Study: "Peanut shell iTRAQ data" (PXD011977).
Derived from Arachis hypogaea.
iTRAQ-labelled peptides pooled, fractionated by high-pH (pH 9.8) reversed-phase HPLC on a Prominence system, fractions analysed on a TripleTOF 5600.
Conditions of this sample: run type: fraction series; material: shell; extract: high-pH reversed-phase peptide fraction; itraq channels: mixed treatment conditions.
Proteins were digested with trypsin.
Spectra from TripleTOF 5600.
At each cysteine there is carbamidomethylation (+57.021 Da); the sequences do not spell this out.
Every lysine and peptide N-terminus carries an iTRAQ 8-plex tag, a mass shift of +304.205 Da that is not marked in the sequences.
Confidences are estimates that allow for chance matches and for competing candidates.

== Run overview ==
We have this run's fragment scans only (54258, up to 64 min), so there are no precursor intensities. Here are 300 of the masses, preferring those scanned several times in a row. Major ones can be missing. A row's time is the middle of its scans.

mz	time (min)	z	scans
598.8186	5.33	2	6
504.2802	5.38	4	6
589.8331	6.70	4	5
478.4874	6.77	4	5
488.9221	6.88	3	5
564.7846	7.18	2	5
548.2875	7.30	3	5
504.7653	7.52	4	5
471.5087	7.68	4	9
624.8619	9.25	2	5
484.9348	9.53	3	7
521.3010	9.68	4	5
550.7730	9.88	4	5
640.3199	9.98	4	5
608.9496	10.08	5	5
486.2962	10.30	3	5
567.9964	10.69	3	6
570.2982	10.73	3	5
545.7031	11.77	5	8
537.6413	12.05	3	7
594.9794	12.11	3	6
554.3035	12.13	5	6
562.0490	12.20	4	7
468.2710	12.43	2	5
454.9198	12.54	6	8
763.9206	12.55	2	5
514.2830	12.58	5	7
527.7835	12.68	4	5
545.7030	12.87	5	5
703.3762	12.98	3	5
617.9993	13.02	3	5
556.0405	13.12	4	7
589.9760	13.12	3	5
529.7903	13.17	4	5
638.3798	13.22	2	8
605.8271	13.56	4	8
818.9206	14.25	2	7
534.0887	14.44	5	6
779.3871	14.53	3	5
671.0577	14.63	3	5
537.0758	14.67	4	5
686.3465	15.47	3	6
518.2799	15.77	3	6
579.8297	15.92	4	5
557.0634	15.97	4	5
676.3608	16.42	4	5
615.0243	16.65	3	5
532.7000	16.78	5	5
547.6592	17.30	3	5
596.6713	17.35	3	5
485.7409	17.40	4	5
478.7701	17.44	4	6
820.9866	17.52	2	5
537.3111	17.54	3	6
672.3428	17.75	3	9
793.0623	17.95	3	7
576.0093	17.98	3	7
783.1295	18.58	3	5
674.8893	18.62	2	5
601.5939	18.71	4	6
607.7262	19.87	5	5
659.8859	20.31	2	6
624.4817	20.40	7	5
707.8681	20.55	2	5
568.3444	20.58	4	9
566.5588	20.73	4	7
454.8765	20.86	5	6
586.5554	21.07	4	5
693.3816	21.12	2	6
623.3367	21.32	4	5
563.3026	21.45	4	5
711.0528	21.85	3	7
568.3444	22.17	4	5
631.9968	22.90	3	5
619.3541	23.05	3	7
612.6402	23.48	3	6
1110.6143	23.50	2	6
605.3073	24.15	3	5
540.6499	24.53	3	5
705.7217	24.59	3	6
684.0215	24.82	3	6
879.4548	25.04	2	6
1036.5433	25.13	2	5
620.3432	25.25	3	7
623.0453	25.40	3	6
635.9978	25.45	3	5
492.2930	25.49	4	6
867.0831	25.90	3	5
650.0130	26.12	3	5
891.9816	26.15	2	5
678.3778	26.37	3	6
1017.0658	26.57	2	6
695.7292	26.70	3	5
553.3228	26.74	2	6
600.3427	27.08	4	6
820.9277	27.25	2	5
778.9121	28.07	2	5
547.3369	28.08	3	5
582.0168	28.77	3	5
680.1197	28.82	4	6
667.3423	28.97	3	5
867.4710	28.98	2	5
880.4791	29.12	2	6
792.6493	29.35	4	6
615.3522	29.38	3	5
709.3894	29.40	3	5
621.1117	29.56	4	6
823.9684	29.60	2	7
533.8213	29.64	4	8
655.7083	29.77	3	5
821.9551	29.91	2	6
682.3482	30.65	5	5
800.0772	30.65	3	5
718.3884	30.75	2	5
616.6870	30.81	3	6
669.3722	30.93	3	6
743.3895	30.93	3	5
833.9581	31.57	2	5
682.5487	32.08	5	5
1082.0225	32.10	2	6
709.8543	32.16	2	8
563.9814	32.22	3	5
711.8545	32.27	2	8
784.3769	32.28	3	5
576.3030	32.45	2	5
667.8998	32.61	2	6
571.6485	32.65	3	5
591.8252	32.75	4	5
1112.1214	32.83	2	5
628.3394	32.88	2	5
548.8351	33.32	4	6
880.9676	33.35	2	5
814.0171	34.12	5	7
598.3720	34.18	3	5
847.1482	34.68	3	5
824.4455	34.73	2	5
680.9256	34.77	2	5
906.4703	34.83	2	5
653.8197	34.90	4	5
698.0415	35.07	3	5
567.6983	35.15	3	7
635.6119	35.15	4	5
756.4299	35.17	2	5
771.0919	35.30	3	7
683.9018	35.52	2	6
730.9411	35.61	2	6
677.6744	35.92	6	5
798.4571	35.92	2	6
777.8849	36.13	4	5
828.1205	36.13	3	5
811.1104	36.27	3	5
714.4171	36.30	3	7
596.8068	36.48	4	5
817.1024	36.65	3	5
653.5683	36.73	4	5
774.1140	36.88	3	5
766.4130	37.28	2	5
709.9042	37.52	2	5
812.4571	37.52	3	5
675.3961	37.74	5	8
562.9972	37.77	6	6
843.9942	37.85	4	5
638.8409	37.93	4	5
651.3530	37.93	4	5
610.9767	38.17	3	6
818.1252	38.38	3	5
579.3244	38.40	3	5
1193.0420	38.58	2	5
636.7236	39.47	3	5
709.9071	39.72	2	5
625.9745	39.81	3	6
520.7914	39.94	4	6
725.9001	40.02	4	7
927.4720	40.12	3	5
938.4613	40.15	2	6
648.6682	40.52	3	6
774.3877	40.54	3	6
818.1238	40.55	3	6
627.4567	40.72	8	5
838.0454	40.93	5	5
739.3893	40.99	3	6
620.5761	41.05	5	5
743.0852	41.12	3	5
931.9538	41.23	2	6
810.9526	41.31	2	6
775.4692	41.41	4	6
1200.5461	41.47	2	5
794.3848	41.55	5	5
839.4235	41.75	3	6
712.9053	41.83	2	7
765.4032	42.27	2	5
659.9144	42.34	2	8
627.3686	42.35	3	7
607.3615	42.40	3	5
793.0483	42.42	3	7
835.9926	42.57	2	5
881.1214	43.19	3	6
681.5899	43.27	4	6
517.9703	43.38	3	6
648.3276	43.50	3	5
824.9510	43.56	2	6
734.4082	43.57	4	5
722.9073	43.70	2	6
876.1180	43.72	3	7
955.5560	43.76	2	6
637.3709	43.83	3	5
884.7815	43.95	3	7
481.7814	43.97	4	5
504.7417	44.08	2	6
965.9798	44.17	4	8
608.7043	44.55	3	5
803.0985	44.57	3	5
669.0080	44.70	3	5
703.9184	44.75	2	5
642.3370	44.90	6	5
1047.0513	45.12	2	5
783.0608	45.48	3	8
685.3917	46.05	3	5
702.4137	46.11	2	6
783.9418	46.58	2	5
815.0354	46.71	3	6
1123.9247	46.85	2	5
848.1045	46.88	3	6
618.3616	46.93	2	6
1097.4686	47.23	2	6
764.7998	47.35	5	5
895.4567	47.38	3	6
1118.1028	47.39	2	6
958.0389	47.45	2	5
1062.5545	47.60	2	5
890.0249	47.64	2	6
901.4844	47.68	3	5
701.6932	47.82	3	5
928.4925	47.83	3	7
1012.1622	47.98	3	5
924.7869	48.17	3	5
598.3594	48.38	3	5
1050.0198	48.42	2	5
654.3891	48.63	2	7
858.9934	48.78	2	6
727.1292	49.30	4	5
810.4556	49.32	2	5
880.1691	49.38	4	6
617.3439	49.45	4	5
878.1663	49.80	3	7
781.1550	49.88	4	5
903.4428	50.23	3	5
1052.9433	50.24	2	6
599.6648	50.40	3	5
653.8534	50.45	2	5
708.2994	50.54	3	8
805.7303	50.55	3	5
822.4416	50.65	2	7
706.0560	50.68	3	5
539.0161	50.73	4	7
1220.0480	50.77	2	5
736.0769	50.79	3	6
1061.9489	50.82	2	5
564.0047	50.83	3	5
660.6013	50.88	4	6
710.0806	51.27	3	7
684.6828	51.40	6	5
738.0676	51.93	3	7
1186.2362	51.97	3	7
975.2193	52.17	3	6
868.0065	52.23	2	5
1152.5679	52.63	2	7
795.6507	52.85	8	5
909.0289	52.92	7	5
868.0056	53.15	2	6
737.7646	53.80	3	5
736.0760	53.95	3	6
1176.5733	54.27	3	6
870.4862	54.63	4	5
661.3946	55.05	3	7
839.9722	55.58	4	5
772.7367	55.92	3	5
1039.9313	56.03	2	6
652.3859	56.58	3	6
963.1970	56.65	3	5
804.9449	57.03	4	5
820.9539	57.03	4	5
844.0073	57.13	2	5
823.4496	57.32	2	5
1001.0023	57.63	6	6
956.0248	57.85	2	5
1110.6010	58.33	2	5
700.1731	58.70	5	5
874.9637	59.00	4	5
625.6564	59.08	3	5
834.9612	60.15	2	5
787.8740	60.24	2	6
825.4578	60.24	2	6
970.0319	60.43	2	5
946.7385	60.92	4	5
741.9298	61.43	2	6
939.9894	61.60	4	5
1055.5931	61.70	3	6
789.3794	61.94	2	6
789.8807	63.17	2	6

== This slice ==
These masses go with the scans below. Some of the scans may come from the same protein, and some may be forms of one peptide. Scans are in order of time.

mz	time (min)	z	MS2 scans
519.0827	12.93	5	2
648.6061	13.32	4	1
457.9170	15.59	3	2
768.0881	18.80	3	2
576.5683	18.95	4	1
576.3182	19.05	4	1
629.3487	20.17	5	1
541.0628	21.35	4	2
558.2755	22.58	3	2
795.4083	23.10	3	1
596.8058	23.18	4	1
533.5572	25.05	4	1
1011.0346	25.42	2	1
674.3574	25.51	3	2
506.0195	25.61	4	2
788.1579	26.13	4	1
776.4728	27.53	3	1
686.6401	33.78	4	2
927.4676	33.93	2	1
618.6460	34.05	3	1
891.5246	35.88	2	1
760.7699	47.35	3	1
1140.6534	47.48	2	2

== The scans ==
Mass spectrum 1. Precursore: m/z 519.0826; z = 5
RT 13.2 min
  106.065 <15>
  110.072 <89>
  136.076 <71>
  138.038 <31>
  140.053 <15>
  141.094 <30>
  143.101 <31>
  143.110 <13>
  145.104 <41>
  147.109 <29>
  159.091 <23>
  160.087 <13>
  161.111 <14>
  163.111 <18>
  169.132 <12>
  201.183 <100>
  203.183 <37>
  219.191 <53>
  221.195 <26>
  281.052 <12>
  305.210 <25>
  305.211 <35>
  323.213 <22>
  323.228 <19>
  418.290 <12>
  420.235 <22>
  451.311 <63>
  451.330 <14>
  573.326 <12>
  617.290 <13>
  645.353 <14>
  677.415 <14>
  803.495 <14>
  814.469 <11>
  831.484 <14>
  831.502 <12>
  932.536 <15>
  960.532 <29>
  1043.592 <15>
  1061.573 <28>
Matched peaks:
- 110.072: imm(H)
- 136.076: imm(Y)
- 451.311: y1
- 305.211: tag ion
- 960.532: b5
- 1061.573: b6
- 1043.592: b6-H2O
- 803.495: a4
- 645.353: b8²⁺
- 677.415: y3
- 573.326: b2-NH3
- 831.502: b4
- 814.469: y4
Best match: RELQETVQ[Deamidated]YPVEHPEK
ID confidence: 60%
Not ruled out: RELQETVQYPVEHPEK picked at isotope +1 (5%)

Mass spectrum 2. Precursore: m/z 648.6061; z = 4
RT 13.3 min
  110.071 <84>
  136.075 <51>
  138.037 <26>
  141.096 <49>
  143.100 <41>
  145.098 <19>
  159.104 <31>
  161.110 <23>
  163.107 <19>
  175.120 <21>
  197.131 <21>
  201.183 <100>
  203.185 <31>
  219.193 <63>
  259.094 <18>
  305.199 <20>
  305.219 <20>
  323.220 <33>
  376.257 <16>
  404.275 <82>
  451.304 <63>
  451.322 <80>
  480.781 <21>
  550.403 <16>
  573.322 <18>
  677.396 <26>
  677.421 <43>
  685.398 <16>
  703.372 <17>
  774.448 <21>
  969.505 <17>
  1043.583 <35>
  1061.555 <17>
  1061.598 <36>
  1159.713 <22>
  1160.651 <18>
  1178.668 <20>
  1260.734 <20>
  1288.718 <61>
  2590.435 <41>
Matched peaks:
- 110.071: imm(H)
- 451.322: y1
- 1288.718: b8
- 136.075: imm(Y)
- 677.421: y3
- 2590.435: p
- 1061.598: b6
- 1043.583: b6-H2O
- 480.781: b5²⁺
- 1260.734: a8
- 573.322: b2-NH3
- 1160.651: b7
- 1061.555: b15-H2O²⁺
Best match: RELQETVQYPVEHPEK picked at isotope +1
ID confidence: 85%
Not ruled out: none

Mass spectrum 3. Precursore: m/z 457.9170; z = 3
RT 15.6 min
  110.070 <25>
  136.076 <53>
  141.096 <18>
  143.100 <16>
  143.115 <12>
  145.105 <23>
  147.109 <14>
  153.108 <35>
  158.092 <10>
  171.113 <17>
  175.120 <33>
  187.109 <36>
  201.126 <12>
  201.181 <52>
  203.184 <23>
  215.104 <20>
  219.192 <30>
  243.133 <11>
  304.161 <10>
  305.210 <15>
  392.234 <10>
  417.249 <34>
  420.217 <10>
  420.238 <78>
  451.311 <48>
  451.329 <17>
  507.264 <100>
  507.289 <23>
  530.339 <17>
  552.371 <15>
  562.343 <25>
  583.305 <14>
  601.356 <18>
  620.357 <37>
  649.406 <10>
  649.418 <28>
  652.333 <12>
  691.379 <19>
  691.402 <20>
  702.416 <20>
Matched peaks:
- 420.238: b1
- 136.076: imm(Y)
- 417.249: y3
- 175.120: y1
- 702.416: y6
- 601.356: y5
- 530.339: y4
- 583.305: b2
- 652.333: b3-H2O
- 158.092: y1-NH3
- 304.161: y2
Best match: DYSTAILER
ID confidence: 99%
Not ruled out: none

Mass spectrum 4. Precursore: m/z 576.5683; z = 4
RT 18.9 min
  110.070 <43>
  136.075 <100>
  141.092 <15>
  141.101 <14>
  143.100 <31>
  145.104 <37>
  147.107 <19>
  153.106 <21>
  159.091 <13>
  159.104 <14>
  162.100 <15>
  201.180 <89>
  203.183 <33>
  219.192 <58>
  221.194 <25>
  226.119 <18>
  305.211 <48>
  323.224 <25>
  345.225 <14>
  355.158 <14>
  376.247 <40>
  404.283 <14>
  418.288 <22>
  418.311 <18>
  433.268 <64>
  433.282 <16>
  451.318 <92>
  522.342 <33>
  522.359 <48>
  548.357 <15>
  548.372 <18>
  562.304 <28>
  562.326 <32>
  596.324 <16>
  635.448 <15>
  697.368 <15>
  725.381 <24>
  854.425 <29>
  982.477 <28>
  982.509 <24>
Matched peaks:
- 136.075: imm(Y)
- 451.318: y1
- 433.268: b2
- 305.211: tag ion
- 376.247: b1
- 548.372: y2
- 596.324: b3
- 697.368: b4
- 355.158: int PQE
Best match: AGYTPQEEVAIYQPK picked at isotope +1
ID confidence: 65%
Not ruled out: none

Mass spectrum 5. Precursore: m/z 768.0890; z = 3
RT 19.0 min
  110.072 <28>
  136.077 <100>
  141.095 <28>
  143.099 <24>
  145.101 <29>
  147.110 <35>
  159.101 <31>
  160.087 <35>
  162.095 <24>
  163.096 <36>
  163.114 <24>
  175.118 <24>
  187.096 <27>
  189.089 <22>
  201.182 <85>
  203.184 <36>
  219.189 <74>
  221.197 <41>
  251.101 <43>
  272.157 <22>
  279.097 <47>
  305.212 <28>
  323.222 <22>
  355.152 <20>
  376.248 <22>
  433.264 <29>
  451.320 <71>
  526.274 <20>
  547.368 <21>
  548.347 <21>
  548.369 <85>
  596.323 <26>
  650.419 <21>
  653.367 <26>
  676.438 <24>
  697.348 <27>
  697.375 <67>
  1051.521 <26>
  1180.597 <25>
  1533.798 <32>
Matched peaks:
- 136.077: imm(Y)
- 548.369: y2
- 451.320: y1
- 697.375: b4
- 433.264: b2
- 305.212: tag ion
- 596.323: b3
- 1051.521: b7
- 1180.597: b8
- 676.438: y3
- 376.248: b1
Best match: AGYTPQEEVAIYQPK
ID confidence: 99%
Not ruled out: none

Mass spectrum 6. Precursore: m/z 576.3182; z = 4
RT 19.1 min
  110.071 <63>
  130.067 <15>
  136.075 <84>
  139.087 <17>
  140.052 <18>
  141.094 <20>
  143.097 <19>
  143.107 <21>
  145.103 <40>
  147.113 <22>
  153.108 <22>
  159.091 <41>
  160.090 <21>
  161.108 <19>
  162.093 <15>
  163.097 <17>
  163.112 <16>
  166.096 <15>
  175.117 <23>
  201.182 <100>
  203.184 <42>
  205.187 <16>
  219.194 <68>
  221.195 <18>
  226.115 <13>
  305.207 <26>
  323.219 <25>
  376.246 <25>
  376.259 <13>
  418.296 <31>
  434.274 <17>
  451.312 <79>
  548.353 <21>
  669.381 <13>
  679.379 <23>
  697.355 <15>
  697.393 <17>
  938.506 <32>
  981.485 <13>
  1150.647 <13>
Matched peaks:
- 136.075: imm(Y)
- 451.312: y1
- 376.246: b1
- 679.379: b4-H2O
- 697.393: b4
Best match: AGYTPQEEVAIYQPK
ID confidence: 60%
Not ruled out: none

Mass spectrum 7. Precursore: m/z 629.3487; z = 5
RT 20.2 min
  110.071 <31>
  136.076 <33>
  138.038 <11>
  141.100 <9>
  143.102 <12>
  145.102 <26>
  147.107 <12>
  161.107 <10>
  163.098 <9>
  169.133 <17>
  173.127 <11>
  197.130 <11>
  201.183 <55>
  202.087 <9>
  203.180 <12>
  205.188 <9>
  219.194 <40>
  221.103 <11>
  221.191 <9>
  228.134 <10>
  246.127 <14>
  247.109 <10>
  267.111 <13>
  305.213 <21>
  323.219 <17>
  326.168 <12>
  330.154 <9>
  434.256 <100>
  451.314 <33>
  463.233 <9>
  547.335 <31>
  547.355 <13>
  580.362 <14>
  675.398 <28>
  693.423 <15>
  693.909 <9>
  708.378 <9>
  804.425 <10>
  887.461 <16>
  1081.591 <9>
Matched peaks:
- 434.256: b1
- 451.314: y1
- 136.076: imm(Y)
- 547.335: b2
- 110.071: imm(H)
- 675.398: b3
- 305.213: tag ion
- 169.133: int PV-CO
- 887.461: b5-H2O
- 693.423: y6²⁺
- 580.362: y2
- 267.111: int EH
- 326.168: int PVE
- 197.130: int PV
- 804.425: b4
- 228.134: int VQ
- 463.233: int PVEH
Best match: ELQETVQYPVEHPEKFEK
ID confidence: 90%
Not ruled out: none

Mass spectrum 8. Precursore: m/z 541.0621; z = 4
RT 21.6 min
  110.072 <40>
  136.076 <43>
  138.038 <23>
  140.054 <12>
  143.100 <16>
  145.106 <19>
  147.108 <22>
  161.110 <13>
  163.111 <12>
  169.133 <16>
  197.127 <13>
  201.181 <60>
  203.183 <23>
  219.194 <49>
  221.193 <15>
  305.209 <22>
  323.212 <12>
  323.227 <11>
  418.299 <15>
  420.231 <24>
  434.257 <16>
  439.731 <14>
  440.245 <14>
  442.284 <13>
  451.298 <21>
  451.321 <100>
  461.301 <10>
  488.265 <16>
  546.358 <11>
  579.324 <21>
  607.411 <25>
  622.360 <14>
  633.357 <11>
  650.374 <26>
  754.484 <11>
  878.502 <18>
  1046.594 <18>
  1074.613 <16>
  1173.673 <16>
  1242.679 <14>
Matched peaks:
- 451.321: y1
- 110.072: imm(H)
- 650.374: b3
- 607.411: y3
- 579.324: b2
- 1074.613: b7
- 488.265: b6²⁺
- 1173.673: b8
- 622.360: a3
- 1242.679: b9-H2O
- 754.484: y4
Best match: HHAVEPVVSFFGVK
ID confidence: 99%
Not ruled out: none

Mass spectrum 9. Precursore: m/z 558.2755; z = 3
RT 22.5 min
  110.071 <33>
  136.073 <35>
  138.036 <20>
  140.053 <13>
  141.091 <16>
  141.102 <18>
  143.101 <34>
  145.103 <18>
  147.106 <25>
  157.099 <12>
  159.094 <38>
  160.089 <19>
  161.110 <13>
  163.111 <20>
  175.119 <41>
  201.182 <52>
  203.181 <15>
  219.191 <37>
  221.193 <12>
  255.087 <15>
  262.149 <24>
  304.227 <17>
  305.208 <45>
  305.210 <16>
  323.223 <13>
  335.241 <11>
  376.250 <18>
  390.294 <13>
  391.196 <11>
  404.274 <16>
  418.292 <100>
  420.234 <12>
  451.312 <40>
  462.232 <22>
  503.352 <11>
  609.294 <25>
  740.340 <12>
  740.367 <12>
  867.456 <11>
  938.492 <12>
Matched peaks:
- 418.292: b1
- 175.119: y1
- 609.294: y5
- 262.149: y2
- 462.232: y4
- 305.210: tag ion
- 390.294: a1
- 740.340: y6
- 391.196: y3
Best match: LPSDTDMFAESR
ID confidence: 99%
Not ruled out: none

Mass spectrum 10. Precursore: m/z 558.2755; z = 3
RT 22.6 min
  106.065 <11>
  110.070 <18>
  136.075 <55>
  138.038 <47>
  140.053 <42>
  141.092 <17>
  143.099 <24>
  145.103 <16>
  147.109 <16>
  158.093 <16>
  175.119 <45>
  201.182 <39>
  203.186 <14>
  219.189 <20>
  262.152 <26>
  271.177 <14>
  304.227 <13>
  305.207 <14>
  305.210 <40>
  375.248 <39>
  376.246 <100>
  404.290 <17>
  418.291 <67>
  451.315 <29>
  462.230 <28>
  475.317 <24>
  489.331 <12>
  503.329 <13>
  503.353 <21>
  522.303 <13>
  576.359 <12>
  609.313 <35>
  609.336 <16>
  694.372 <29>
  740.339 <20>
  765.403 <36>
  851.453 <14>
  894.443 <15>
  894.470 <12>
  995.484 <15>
Same precursor as scan 9 and at about the same time. Recurring here: scan 9's b1, y1, y2, y4 and y6.
Matched peaks:
- 418.291: b1
- 175.119: y1
- 305.210: tag ion
- 462.230: y4
- 262.152: y2
- 740.339: y6
- 158.093: y1-NH3
Best match: LPSDTDMFAESR
ID confidence: 90%
Not ruled out: none

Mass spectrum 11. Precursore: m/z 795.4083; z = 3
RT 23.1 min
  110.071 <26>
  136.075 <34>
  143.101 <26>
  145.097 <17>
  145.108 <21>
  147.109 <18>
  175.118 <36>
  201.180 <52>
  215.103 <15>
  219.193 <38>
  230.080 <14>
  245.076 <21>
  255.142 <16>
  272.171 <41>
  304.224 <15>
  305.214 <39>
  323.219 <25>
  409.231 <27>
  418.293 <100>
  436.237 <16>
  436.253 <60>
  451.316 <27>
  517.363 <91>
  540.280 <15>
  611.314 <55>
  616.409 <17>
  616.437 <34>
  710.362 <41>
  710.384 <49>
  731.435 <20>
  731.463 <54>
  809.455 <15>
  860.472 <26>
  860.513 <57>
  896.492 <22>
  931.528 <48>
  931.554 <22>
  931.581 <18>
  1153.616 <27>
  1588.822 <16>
Matched peaks:
- 418.293: b1
- 517.363: b2
- 860.513: b5
- 611.314: y5
- 731.463: b4
- 710.384: y6
- 931.528: b6
- 272.171: y2
- 305.214: tag ion
- 175.118: y1
- 616.437: b3
- 409.231: y3
- 110.071: imm(H)
- 896.492: y8
- 245.076: int DE
- 255.142: y2-NH3
- 540.280: y4
- 215.103: int VD
- 809.455: y7
- 230.080: int ND
Best match: LVVDEAVNDDNSVVAMHPR
ID confidence: 99%
Not ruled out: none

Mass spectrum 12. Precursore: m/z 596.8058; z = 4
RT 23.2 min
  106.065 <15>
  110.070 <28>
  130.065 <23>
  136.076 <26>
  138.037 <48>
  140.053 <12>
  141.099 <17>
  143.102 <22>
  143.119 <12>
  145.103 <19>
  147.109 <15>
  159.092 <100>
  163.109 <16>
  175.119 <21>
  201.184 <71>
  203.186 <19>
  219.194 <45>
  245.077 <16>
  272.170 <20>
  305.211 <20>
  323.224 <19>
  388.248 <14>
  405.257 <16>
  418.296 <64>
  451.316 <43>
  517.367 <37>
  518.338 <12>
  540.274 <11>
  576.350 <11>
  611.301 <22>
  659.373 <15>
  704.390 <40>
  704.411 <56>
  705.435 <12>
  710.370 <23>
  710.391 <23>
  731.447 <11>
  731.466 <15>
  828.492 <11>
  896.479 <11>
The same neutral mass as scan 11, at another charge and at about the same time. Recurring here: scan 11's b2, b4, y1, y2, y4, y5, y6 and y8.
Matched peaks:
- 418.296: b1
- 517.367: b2
- 110.070: imm(H)
- 710.370: y6
- 611.301: y5
- 175.119: y1
- 272.170: y2
- 305.211: tag ion
- 731.466: b4
- 896.479: y8
- 540.274: y4
Best match: LVVDEAVNDDNSVVAMHPR
ID confidence: 99%
Not ruled out: none

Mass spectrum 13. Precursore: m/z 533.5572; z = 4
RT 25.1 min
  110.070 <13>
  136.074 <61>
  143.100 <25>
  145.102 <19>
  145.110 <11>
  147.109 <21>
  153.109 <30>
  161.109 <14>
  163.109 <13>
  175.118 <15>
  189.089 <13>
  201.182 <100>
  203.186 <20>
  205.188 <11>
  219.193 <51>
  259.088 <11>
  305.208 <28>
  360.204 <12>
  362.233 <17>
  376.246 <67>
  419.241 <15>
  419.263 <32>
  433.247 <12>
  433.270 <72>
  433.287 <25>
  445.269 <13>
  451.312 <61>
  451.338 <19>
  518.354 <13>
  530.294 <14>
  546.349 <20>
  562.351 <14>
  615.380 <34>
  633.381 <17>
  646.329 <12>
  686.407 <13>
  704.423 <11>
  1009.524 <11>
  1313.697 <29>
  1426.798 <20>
Matched peaks:
- 433.270: b2
- 376.246: b1
- 451.312: y1
- 136.074: imm(Y)
- 615.380: b4-H2O
- 1313.697: y8
- 305.208: tag ion
- 546.349: b3
- 1426.798: y9
- 633.381: b4
- 686.407: b5-H2O
- 518.354: a3
- 704.423: b5
Best match: AGLSALMDRPSIYK picked at isotope +1
ID confidence: 99%
Not ruled out: none

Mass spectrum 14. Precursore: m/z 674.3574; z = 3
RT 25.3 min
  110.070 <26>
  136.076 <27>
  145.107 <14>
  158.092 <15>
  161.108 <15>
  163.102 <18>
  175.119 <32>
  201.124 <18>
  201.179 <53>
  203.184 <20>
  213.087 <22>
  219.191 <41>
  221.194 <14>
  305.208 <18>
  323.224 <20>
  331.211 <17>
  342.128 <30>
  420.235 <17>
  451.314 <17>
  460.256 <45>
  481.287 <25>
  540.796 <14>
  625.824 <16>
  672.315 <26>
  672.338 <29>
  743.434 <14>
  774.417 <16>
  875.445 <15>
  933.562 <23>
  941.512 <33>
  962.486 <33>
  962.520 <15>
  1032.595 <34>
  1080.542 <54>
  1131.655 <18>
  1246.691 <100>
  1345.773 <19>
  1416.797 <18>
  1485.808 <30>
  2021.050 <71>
Matched peaks:
- 1080.542: b6
- 460.256: y4
- 941.512: y9
- 175.119: y1
- 672.338: y6
- 331.211: y3
- 158.092: y1-NH3
- 540.796: b6²⁺
Best match: FDREIDIGVPDEVGR
ID confidence: 90%
Not ruled out: none

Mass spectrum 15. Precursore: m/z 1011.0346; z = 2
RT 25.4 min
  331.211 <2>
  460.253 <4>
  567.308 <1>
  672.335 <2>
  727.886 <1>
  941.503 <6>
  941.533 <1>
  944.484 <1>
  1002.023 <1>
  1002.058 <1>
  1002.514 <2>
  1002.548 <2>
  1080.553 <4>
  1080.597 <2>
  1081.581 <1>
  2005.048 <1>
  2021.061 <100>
Same neutral mass as scan 14, in a different charge state and at about the same time. Recurring here: scan 14's b6, y3, y4, y6 and y9.
Matched peaks:
- 2021.061: p
- 941.503: y9
- 460.253: y4
- 1080.553: b6
- 1002.514: p-NH3²⁺
- 672.335: y6
- 331.211: y3
- 1002.023: p-H2O²⁺
- 567.308: b2
- 727.886: y13²⁺
Best match: FDREIDIGVPDEVGR
ID confidence: 90%
Not ruled out: none

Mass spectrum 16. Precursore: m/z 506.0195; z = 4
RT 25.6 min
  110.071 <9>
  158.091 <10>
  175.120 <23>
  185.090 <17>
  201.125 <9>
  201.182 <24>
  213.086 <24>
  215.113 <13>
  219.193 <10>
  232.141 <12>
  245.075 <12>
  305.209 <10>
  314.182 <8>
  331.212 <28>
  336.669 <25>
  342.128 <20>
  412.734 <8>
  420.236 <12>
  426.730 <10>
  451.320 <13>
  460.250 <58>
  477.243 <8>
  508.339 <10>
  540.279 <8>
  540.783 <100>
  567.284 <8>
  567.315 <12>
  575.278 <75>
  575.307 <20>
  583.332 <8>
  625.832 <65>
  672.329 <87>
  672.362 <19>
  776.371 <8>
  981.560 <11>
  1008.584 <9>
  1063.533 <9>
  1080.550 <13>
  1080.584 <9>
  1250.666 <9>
Same neutral mass as scan 14, in a different charge state and at about the same time. Shared peaks include scan 14's b6, b6²⁺, y1, y3, y4 and y6.
Matched peaks:
- 540.783: b6²⁺
- 672.329: y6
- 575.278: y5
- 625.832: b8²⁺
- 460.250: y4
- 331.212: y3
- 336.669: y6²⁺
- 213.086: int PD
- 175.120: y1
- 342.128: int PDE
- 185.090: int PD-CO
- 1080.550: b6
- 215.113: y2-NH3
- 245.075: int DE
- 232.141: y2
- 567.315: b2
- 158.091: y1-NH3
- 426.730: b4²⁺
- 1250.666: b8
- 1063.533: b6-NH3
- 314.182: y3-NH3
Best match: FDREIDIGVPDEVGR
ID confidence: 99%
Not ruled out: none

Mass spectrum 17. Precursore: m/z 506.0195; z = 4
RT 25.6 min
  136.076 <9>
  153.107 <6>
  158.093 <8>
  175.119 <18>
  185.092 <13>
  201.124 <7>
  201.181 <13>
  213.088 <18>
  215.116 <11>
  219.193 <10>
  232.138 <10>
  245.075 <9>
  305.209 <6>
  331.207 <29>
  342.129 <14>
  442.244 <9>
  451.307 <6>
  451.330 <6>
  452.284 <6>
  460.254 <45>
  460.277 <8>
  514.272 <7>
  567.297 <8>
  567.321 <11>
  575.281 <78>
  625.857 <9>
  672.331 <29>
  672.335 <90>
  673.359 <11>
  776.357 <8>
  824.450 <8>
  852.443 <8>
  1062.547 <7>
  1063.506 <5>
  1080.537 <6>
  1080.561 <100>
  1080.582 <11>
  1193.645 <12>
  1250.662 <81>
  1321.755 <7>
The same precursor as scan 16 and at about the same time. The peaks in common include that scan's b6, b8, y1, y2, y3, y4, y5 and y6.
Matched peaks:
- 1080.561: b6
- 1250.662: b8
- 575.281: y5
- 460.254: y4
- 331.207: y3
- 672.331: y6
- 213.088: int PD
- 175.119: y1
- 342.129: int PDE
- 185.092: int PD-CO
- 1193.645: b7
- 215.116: y2-NH3
- 232.138: y2
- 442.244: y4-H2O
- 245.075: int DE
- 158.093: y1-NH3
- 824.450: a4
- 852.443: b4
- 567.297: b2
- 1062.547: b6-H2O
- 452.284: b1
Best match: FDREIDIGVPDEVGR
ID confidence: 99%
Not ruled out: none

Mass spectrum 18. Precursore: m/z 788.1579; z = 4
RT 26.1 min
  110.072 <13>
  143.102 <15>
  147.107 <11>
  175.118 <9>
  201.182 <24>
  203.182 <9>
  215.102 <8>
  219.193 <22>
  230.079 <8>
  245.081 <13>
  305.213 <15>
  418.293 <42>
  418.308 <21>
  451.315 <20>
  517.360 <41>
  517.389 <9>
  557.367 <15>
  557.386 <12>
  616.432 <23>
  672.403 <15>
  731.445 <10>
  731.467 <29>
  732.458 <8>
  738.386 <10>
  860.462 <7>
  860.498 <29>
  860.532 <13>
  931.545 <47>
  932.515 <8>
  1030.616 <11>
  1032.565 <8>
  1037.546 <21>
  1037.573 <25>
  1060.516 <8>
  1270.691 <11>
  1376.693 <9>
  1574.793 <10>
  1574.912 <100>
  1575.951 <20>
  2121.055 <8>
Matched peaks:
- 931.545: b6
- 418.293: b1
- 517.360: b2
- 731.467: b4
- 860.498: b5
- 1037.573: y6
- 616.432: b3
- 451.315: y1
- 305.213: tag ion
- 110.072: imm(H)
- 1030.616: b7
- 738.386: y10²⁺
- 1376.693: y9
- 1060.516: y16²⁺
- 215.102: int VD
Best match: LVVDEAVNDDNSVVAMHPQTMEK
ID confidence: 99%
Not ruled out: none

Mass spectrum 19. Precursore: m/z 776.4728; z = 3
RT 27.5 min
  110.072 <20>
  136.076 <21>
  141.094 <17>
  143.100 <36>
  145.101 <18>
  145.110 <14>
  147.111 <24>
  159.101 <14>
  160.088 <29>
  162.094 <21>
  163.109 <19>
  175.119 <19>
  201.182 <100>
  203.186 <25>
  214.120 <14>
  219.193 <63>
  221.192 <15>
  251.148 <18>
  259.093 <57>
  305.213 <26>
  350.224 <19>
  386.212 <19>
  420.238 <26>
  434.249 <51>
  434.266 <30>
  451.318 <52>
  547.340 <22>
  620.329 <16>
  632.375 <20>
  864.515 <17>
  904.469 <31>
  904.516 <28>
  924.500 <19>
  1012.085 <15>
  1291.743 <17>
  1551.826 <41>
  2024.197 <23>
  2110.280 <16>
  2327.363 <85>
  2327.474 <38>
Matched peaks:
- 451.318: y1
- 434.249: b1
- 305.213: tag ion
- 547.340: b2
- 110.072: imm(H)
Best match: ELVELPLRHPQLFK
ID confidence: 60%
Not ruled out: none

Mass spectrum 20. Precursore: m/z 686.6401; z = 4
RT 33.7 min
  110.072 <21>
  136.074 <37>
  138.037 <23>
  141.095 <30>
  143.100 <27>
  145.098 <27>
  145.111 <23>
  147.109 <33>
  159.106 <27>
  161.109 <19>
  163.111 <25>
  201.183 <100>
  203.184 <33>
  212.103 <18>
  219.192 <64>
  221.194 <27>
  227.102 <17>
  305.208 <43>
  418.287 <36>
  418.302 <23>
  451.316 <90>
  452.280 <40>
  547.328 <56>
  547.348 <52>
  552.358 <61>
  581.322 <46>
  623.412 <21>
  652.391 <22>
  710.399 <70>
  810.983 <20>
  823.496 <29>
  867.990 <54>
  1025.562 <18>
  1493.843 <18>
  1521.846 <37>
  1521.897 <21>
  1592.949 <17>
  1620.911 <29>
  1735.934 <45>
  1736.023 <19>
Matched peaks:
- 451.316: y1
- 710.399: b3
- 552.358: y2
- 867.990: b13²⁺
- 547.348: b2
- 136.074: imm(Y)
- 1521.846: b11
- 823.496: b4
- 1620.911: b12
- 418.302: b1
- 623.412: y3
- 1025.562: b16²⁺
Best match: LEYLVSSRPTAVNLSDAATK
ID confidence: 99%
Not ruled out: none

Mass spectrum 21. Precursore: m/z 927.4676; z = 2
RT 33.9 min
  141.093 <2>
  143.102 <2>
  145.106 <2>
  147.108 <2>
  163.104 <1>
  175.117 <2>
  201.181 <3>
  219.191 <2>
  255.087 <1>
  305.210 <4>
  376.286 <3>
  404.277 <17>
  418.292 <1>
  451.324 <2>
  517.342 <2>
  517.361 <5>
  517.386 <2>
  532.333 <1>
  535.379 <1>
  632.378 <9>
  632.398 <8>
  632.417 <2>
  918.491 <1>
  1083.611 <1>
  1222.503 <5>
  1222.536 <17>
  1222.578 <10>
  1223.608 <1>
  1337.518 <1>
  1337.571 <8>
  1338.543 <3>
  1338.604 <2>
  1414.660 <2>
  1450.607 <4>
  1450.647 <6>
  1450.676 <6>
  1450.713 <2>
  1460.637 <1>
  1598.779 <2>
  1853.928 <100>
Matched peaks:
- 1853.928: p
- 404.277: b1
- 1222.536: y11
- 632.398: b3
- 1337.571: y12
- 1450.647: y13
- 517.361: b2
- 305.210: tag ion
- 376.286: a1
- 175.117: y1
Best match: VLN[Deamidated]GMWQTSGGWGR
ID confidence: 65%
Not ruled out: none

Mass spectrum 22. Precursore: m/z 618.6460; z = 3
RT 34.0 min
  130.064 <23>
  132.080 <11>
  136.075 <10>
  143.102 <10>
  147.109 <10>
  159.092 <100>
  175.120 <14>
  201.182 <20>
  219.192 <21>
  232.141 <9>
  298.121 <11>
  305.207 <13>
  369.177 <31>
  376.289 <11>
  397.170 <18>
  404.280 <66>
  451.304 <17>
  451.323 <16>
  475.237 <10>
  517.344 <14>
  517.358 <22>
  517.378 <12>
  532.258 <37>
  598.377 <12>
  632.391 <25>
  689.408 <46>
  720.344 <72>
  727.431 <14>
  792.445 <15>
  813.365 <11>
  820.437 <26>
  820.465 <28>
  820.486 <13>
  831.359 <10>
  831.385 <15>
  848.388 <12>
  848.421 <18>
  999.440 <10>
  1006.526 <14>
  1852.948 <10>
Matched peaks:
- 159.092: imm(W)
- 720.344: y7
- 404.280: b1
- 689.408: b4
- 532.258: y5
- 820.465: b5
- 632.391: b3
- 517.358: b2
- 831.385: y8-NH3
- 175.120: y1
- 1006.526: b6
- 848.388: y8
- 376.289: a1
- 475.237: y4
- 232.141: y2
Best match: VLN[Deamidated]GMWQTSGGWGR
ID confidence: 99%
Not ruled out: none

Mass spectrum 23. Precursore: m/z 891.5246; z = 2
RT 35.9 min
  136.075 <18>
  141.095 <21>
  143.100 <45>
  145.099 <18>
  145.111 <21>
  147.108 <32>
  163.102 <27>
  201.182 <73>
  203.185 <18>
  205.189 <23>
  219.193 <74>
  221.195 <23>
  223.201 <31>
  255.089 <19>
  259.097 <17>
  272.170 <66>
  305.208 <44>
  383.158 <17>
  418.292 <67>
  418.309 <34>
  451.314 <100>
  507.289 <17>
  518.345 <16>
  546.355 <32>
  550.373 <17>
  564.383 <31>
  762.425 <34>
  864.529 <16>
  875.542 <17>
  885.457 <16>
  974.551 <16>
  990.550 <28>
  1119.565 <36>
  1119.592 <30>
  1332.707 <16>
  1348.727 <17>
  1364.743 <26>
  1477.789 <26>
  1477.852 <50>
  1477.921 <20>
Matched peaks:
- 451.314: y1
- 418.292: b1
- 762.425: b4
- 546.355: b2
- 1119.592: b7
- 990.550: b6
- 1364.743: y9
- 550.373: y2
Best match: IQSELDELVK
ID confidence: 99%
Not ruled out: none

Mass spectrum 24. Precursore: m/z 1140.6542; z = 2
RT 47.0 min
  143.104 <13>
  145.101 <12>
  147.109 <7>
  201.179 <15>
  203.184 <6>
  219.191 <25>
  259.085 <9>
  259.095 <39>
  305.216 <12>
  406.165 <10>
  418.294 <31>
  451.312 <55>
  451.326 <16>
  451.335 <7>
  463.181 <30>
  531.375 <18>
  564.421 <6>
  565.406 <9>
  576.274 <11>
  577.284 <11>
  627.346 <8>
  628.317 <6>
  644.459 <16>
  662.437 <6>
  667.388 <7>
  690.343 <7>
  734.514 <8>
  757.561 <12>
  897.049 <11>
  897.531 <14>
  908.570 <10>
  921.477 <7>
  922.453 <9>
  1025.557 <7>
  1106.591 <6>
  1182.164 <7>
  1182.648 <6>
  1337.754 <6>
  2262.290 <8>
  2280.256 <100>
Matched peaks:
- 451.312: y1
- 418.294: b1
- 531.375: b2
- 644.459: b3
- 667.388: y3
- 1337.754: b9
- 1106.591: y6
Best match: LLLITNSDYLYTDK
ID confidence: 99%
Not ruled out: none

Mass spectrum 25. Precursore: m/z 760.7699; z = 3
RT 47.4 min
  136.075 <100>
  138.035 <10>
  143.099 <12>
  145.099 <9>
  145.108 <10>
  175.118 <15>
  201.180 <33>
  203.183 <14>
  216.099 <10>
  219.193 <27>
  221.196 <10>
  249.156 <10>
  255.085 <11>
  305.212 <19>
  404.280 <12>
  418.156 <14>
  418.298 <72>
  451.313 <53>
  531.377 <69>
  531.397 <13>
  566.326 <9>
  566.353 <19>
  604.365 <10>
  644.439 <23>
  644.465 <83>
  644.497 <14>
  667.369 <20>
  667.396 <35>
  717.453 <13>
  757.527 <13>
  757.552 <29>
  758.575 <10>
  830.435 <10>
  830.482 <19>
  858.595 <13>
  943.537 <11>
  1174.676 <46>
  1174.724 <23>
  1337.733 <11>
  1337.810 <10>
The same neutral mass as scan 24, in a different charge state and at about the same time. Recurring here: that scan's b1, b2, b3, y1 and y3.
Matched peaks:
- 136.075: imm(Y)
- 644.465: b3
- 418.298: b1
- 531.377: b2
- 451.313: y1
- 1174.676: b8
- 667.396: y3
- 757.552: b4
- 566.353: y2
- 305.212: tag ion
- 418.156: int TNSD
- 858.595: b5
- 943.537: y5
- 216.099: int TN
Best match: LLLITNSDYLYTDK
ID confidence: 99%
Not ruled out: none

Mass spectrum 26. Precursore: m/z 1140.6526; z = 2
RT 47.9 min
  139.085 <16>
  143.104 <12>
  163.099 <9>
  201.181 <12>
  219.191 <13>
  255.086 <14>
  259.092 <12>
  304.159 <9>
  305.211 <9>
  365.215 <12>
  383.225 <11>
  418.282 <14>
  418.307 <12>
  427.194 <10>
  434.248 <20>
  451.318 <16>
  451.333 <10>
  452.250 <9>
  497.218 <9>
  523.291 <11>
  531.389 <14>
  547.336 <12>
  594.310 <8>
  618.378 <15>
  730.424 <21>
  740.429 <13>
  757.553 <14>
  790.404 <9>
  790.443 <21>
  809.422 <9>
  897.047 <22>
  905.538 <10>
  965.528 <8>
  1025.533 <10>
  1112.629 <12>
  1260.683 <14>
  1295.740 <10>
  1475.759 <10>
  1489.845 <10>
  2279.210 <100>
The same neutral mass as scan 25, in a different charge state. Shared peaks include scan 25's b2, b4 and y1.
Matched peaks:
- 451.318: y1
- 531.389: b2
- 757.553: b4
- 305.211: tag ion
Best match: LLLITNSDYLYTDK
ID confidence: 60%
Not ruled out: none

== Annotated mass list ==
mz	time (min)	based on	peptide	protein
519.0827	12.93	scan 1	RELQETVQ[Deamidated]YPVEHPEK (uncertain)	Cell division cycle protein 48 (A0A445BWH0), if the peptide is right
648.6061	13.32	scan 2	RELQETVQYPVEHPEK picked at isotope +1	Cell division cycle protein 48 (A0A445BWH0)
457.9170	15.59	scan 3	DYSTAILER	Cell division cycle protein 48 (A0A445BWH0)
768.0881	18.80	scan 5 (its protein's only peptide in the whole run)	AGYTPQEEVAIYQPK	WIBG Mago-binding domain-containing protein (A0A445BA86) (rests on one peptide)
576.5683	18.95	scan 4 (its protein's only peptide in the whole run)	AGYTPQEEVAIYQPK picked at isotope +1 (uncertain)	WIBG Mago-binding domain-containing protein (A0A445BA86), if the peptide is right (rests on one peptide)
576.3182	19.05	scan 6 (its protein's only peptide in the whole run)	AGYTPQEEVAIYQPK (uncertain)	WIBG Mago-binding domain-containing protein (A0A445BA86), if the peptide is right (rests on one peptide)
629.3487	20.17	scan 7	ELQETVQYPVEHPEKFEK	Cell division cycle protein 48 (A0A445BWH0)
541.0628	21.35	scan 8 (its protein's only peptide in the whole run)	HHAVEPVVSFFGVK	NmrA-like domain-containing protein (A0A444Z9I3) (rests on one peptide)
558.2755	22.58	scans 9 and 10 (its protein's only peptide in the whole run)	LPSDTDMFAESR	Lipoxygenase (A0A445BMA0) (rests on one peptide)
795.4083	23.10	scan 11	LVVDEAVNDDNSVVAMHPR	a variant or close relative of Cell division cycle protein 48 (A0A445BWH0)
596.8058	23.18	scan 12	LVVDEAVNDDNSVVAMHPR	a variant or close relative of Cell division cycle protein 48 (A0A445BWH0)
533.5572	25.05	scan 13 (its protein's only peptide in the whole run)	AGLSALMDRPSIYK picked at isotope +1	GPI transamidase component PIG-T (A0A444XFQ6) (rests on one peptide)
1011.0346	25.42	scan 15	FDREIDIGVPDEVGR	Cell division cycle protein 48 (A0A445BWH0)
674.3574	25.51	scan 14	FDREIDIGVPDEVGR	Cell division cycle protein 48 (A0A445BWH0)
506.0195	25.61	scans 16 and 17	FDREIDIGVPDEVGR	Cell division cycle protein 48 (A0A445BWH0)
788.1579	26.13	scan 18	LVVDEAVNDDNSVVAMHPQTMEK	a variant or close relative of Cell division cycle protein 48 (A0A445BWH0)
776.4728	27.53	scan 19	ELVELPLRHPQLFK (uncertain)	Cell division cycle protein 48 (A0A445BWH0), if the peptide is right
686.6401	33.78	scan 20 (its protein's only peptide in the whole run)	LEYLVSSRPTAVNLSDAATK	Methylthioribose-1-phosphate isomerase (A0A445C039) (rests on one peptide)
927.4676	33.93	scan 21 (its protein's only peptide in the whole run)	VLN[Deamidated]GMWQTSGGWGR (uncertain)	NADP-dependent oxidoreductase domain-containing protein (A0A445EB02), if the peptide is right (rests on one peptide)
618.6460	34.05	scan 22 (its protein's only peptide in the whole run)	VLN[Deamidated]GMWQTSGGWGR	NADP-dependent oxidoreductase domain-containing protein (A0A445EB02) (rests on one peptide)
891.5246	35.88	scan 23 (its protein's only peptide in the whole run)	IQSELDELVK	Uncharacterized protein (A0A445CW74) (rests on one peptide)
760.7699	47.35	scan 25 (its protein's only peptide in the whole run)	LLLITNSDYLYTDK	5'-nucleotidase domain-containing protein (A0A445EKR7) (rests on one peptide)
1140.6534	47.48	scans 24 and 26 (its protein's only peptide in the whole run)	LLLITNSDYLYTDK	5'-nucleotidase domain-containing protein (A0A445EKR7) (rests on one peptide)

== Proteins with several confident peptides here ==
- Scans 2, 3, 7, 11, 12, 14, 15, 16, 17 and 18: 6 peptides of Cell division cycle protein 48 (Ahy_A08g039356, A0A445BWH0) or of its close relatives. Scans 1 and 19 may belong here too.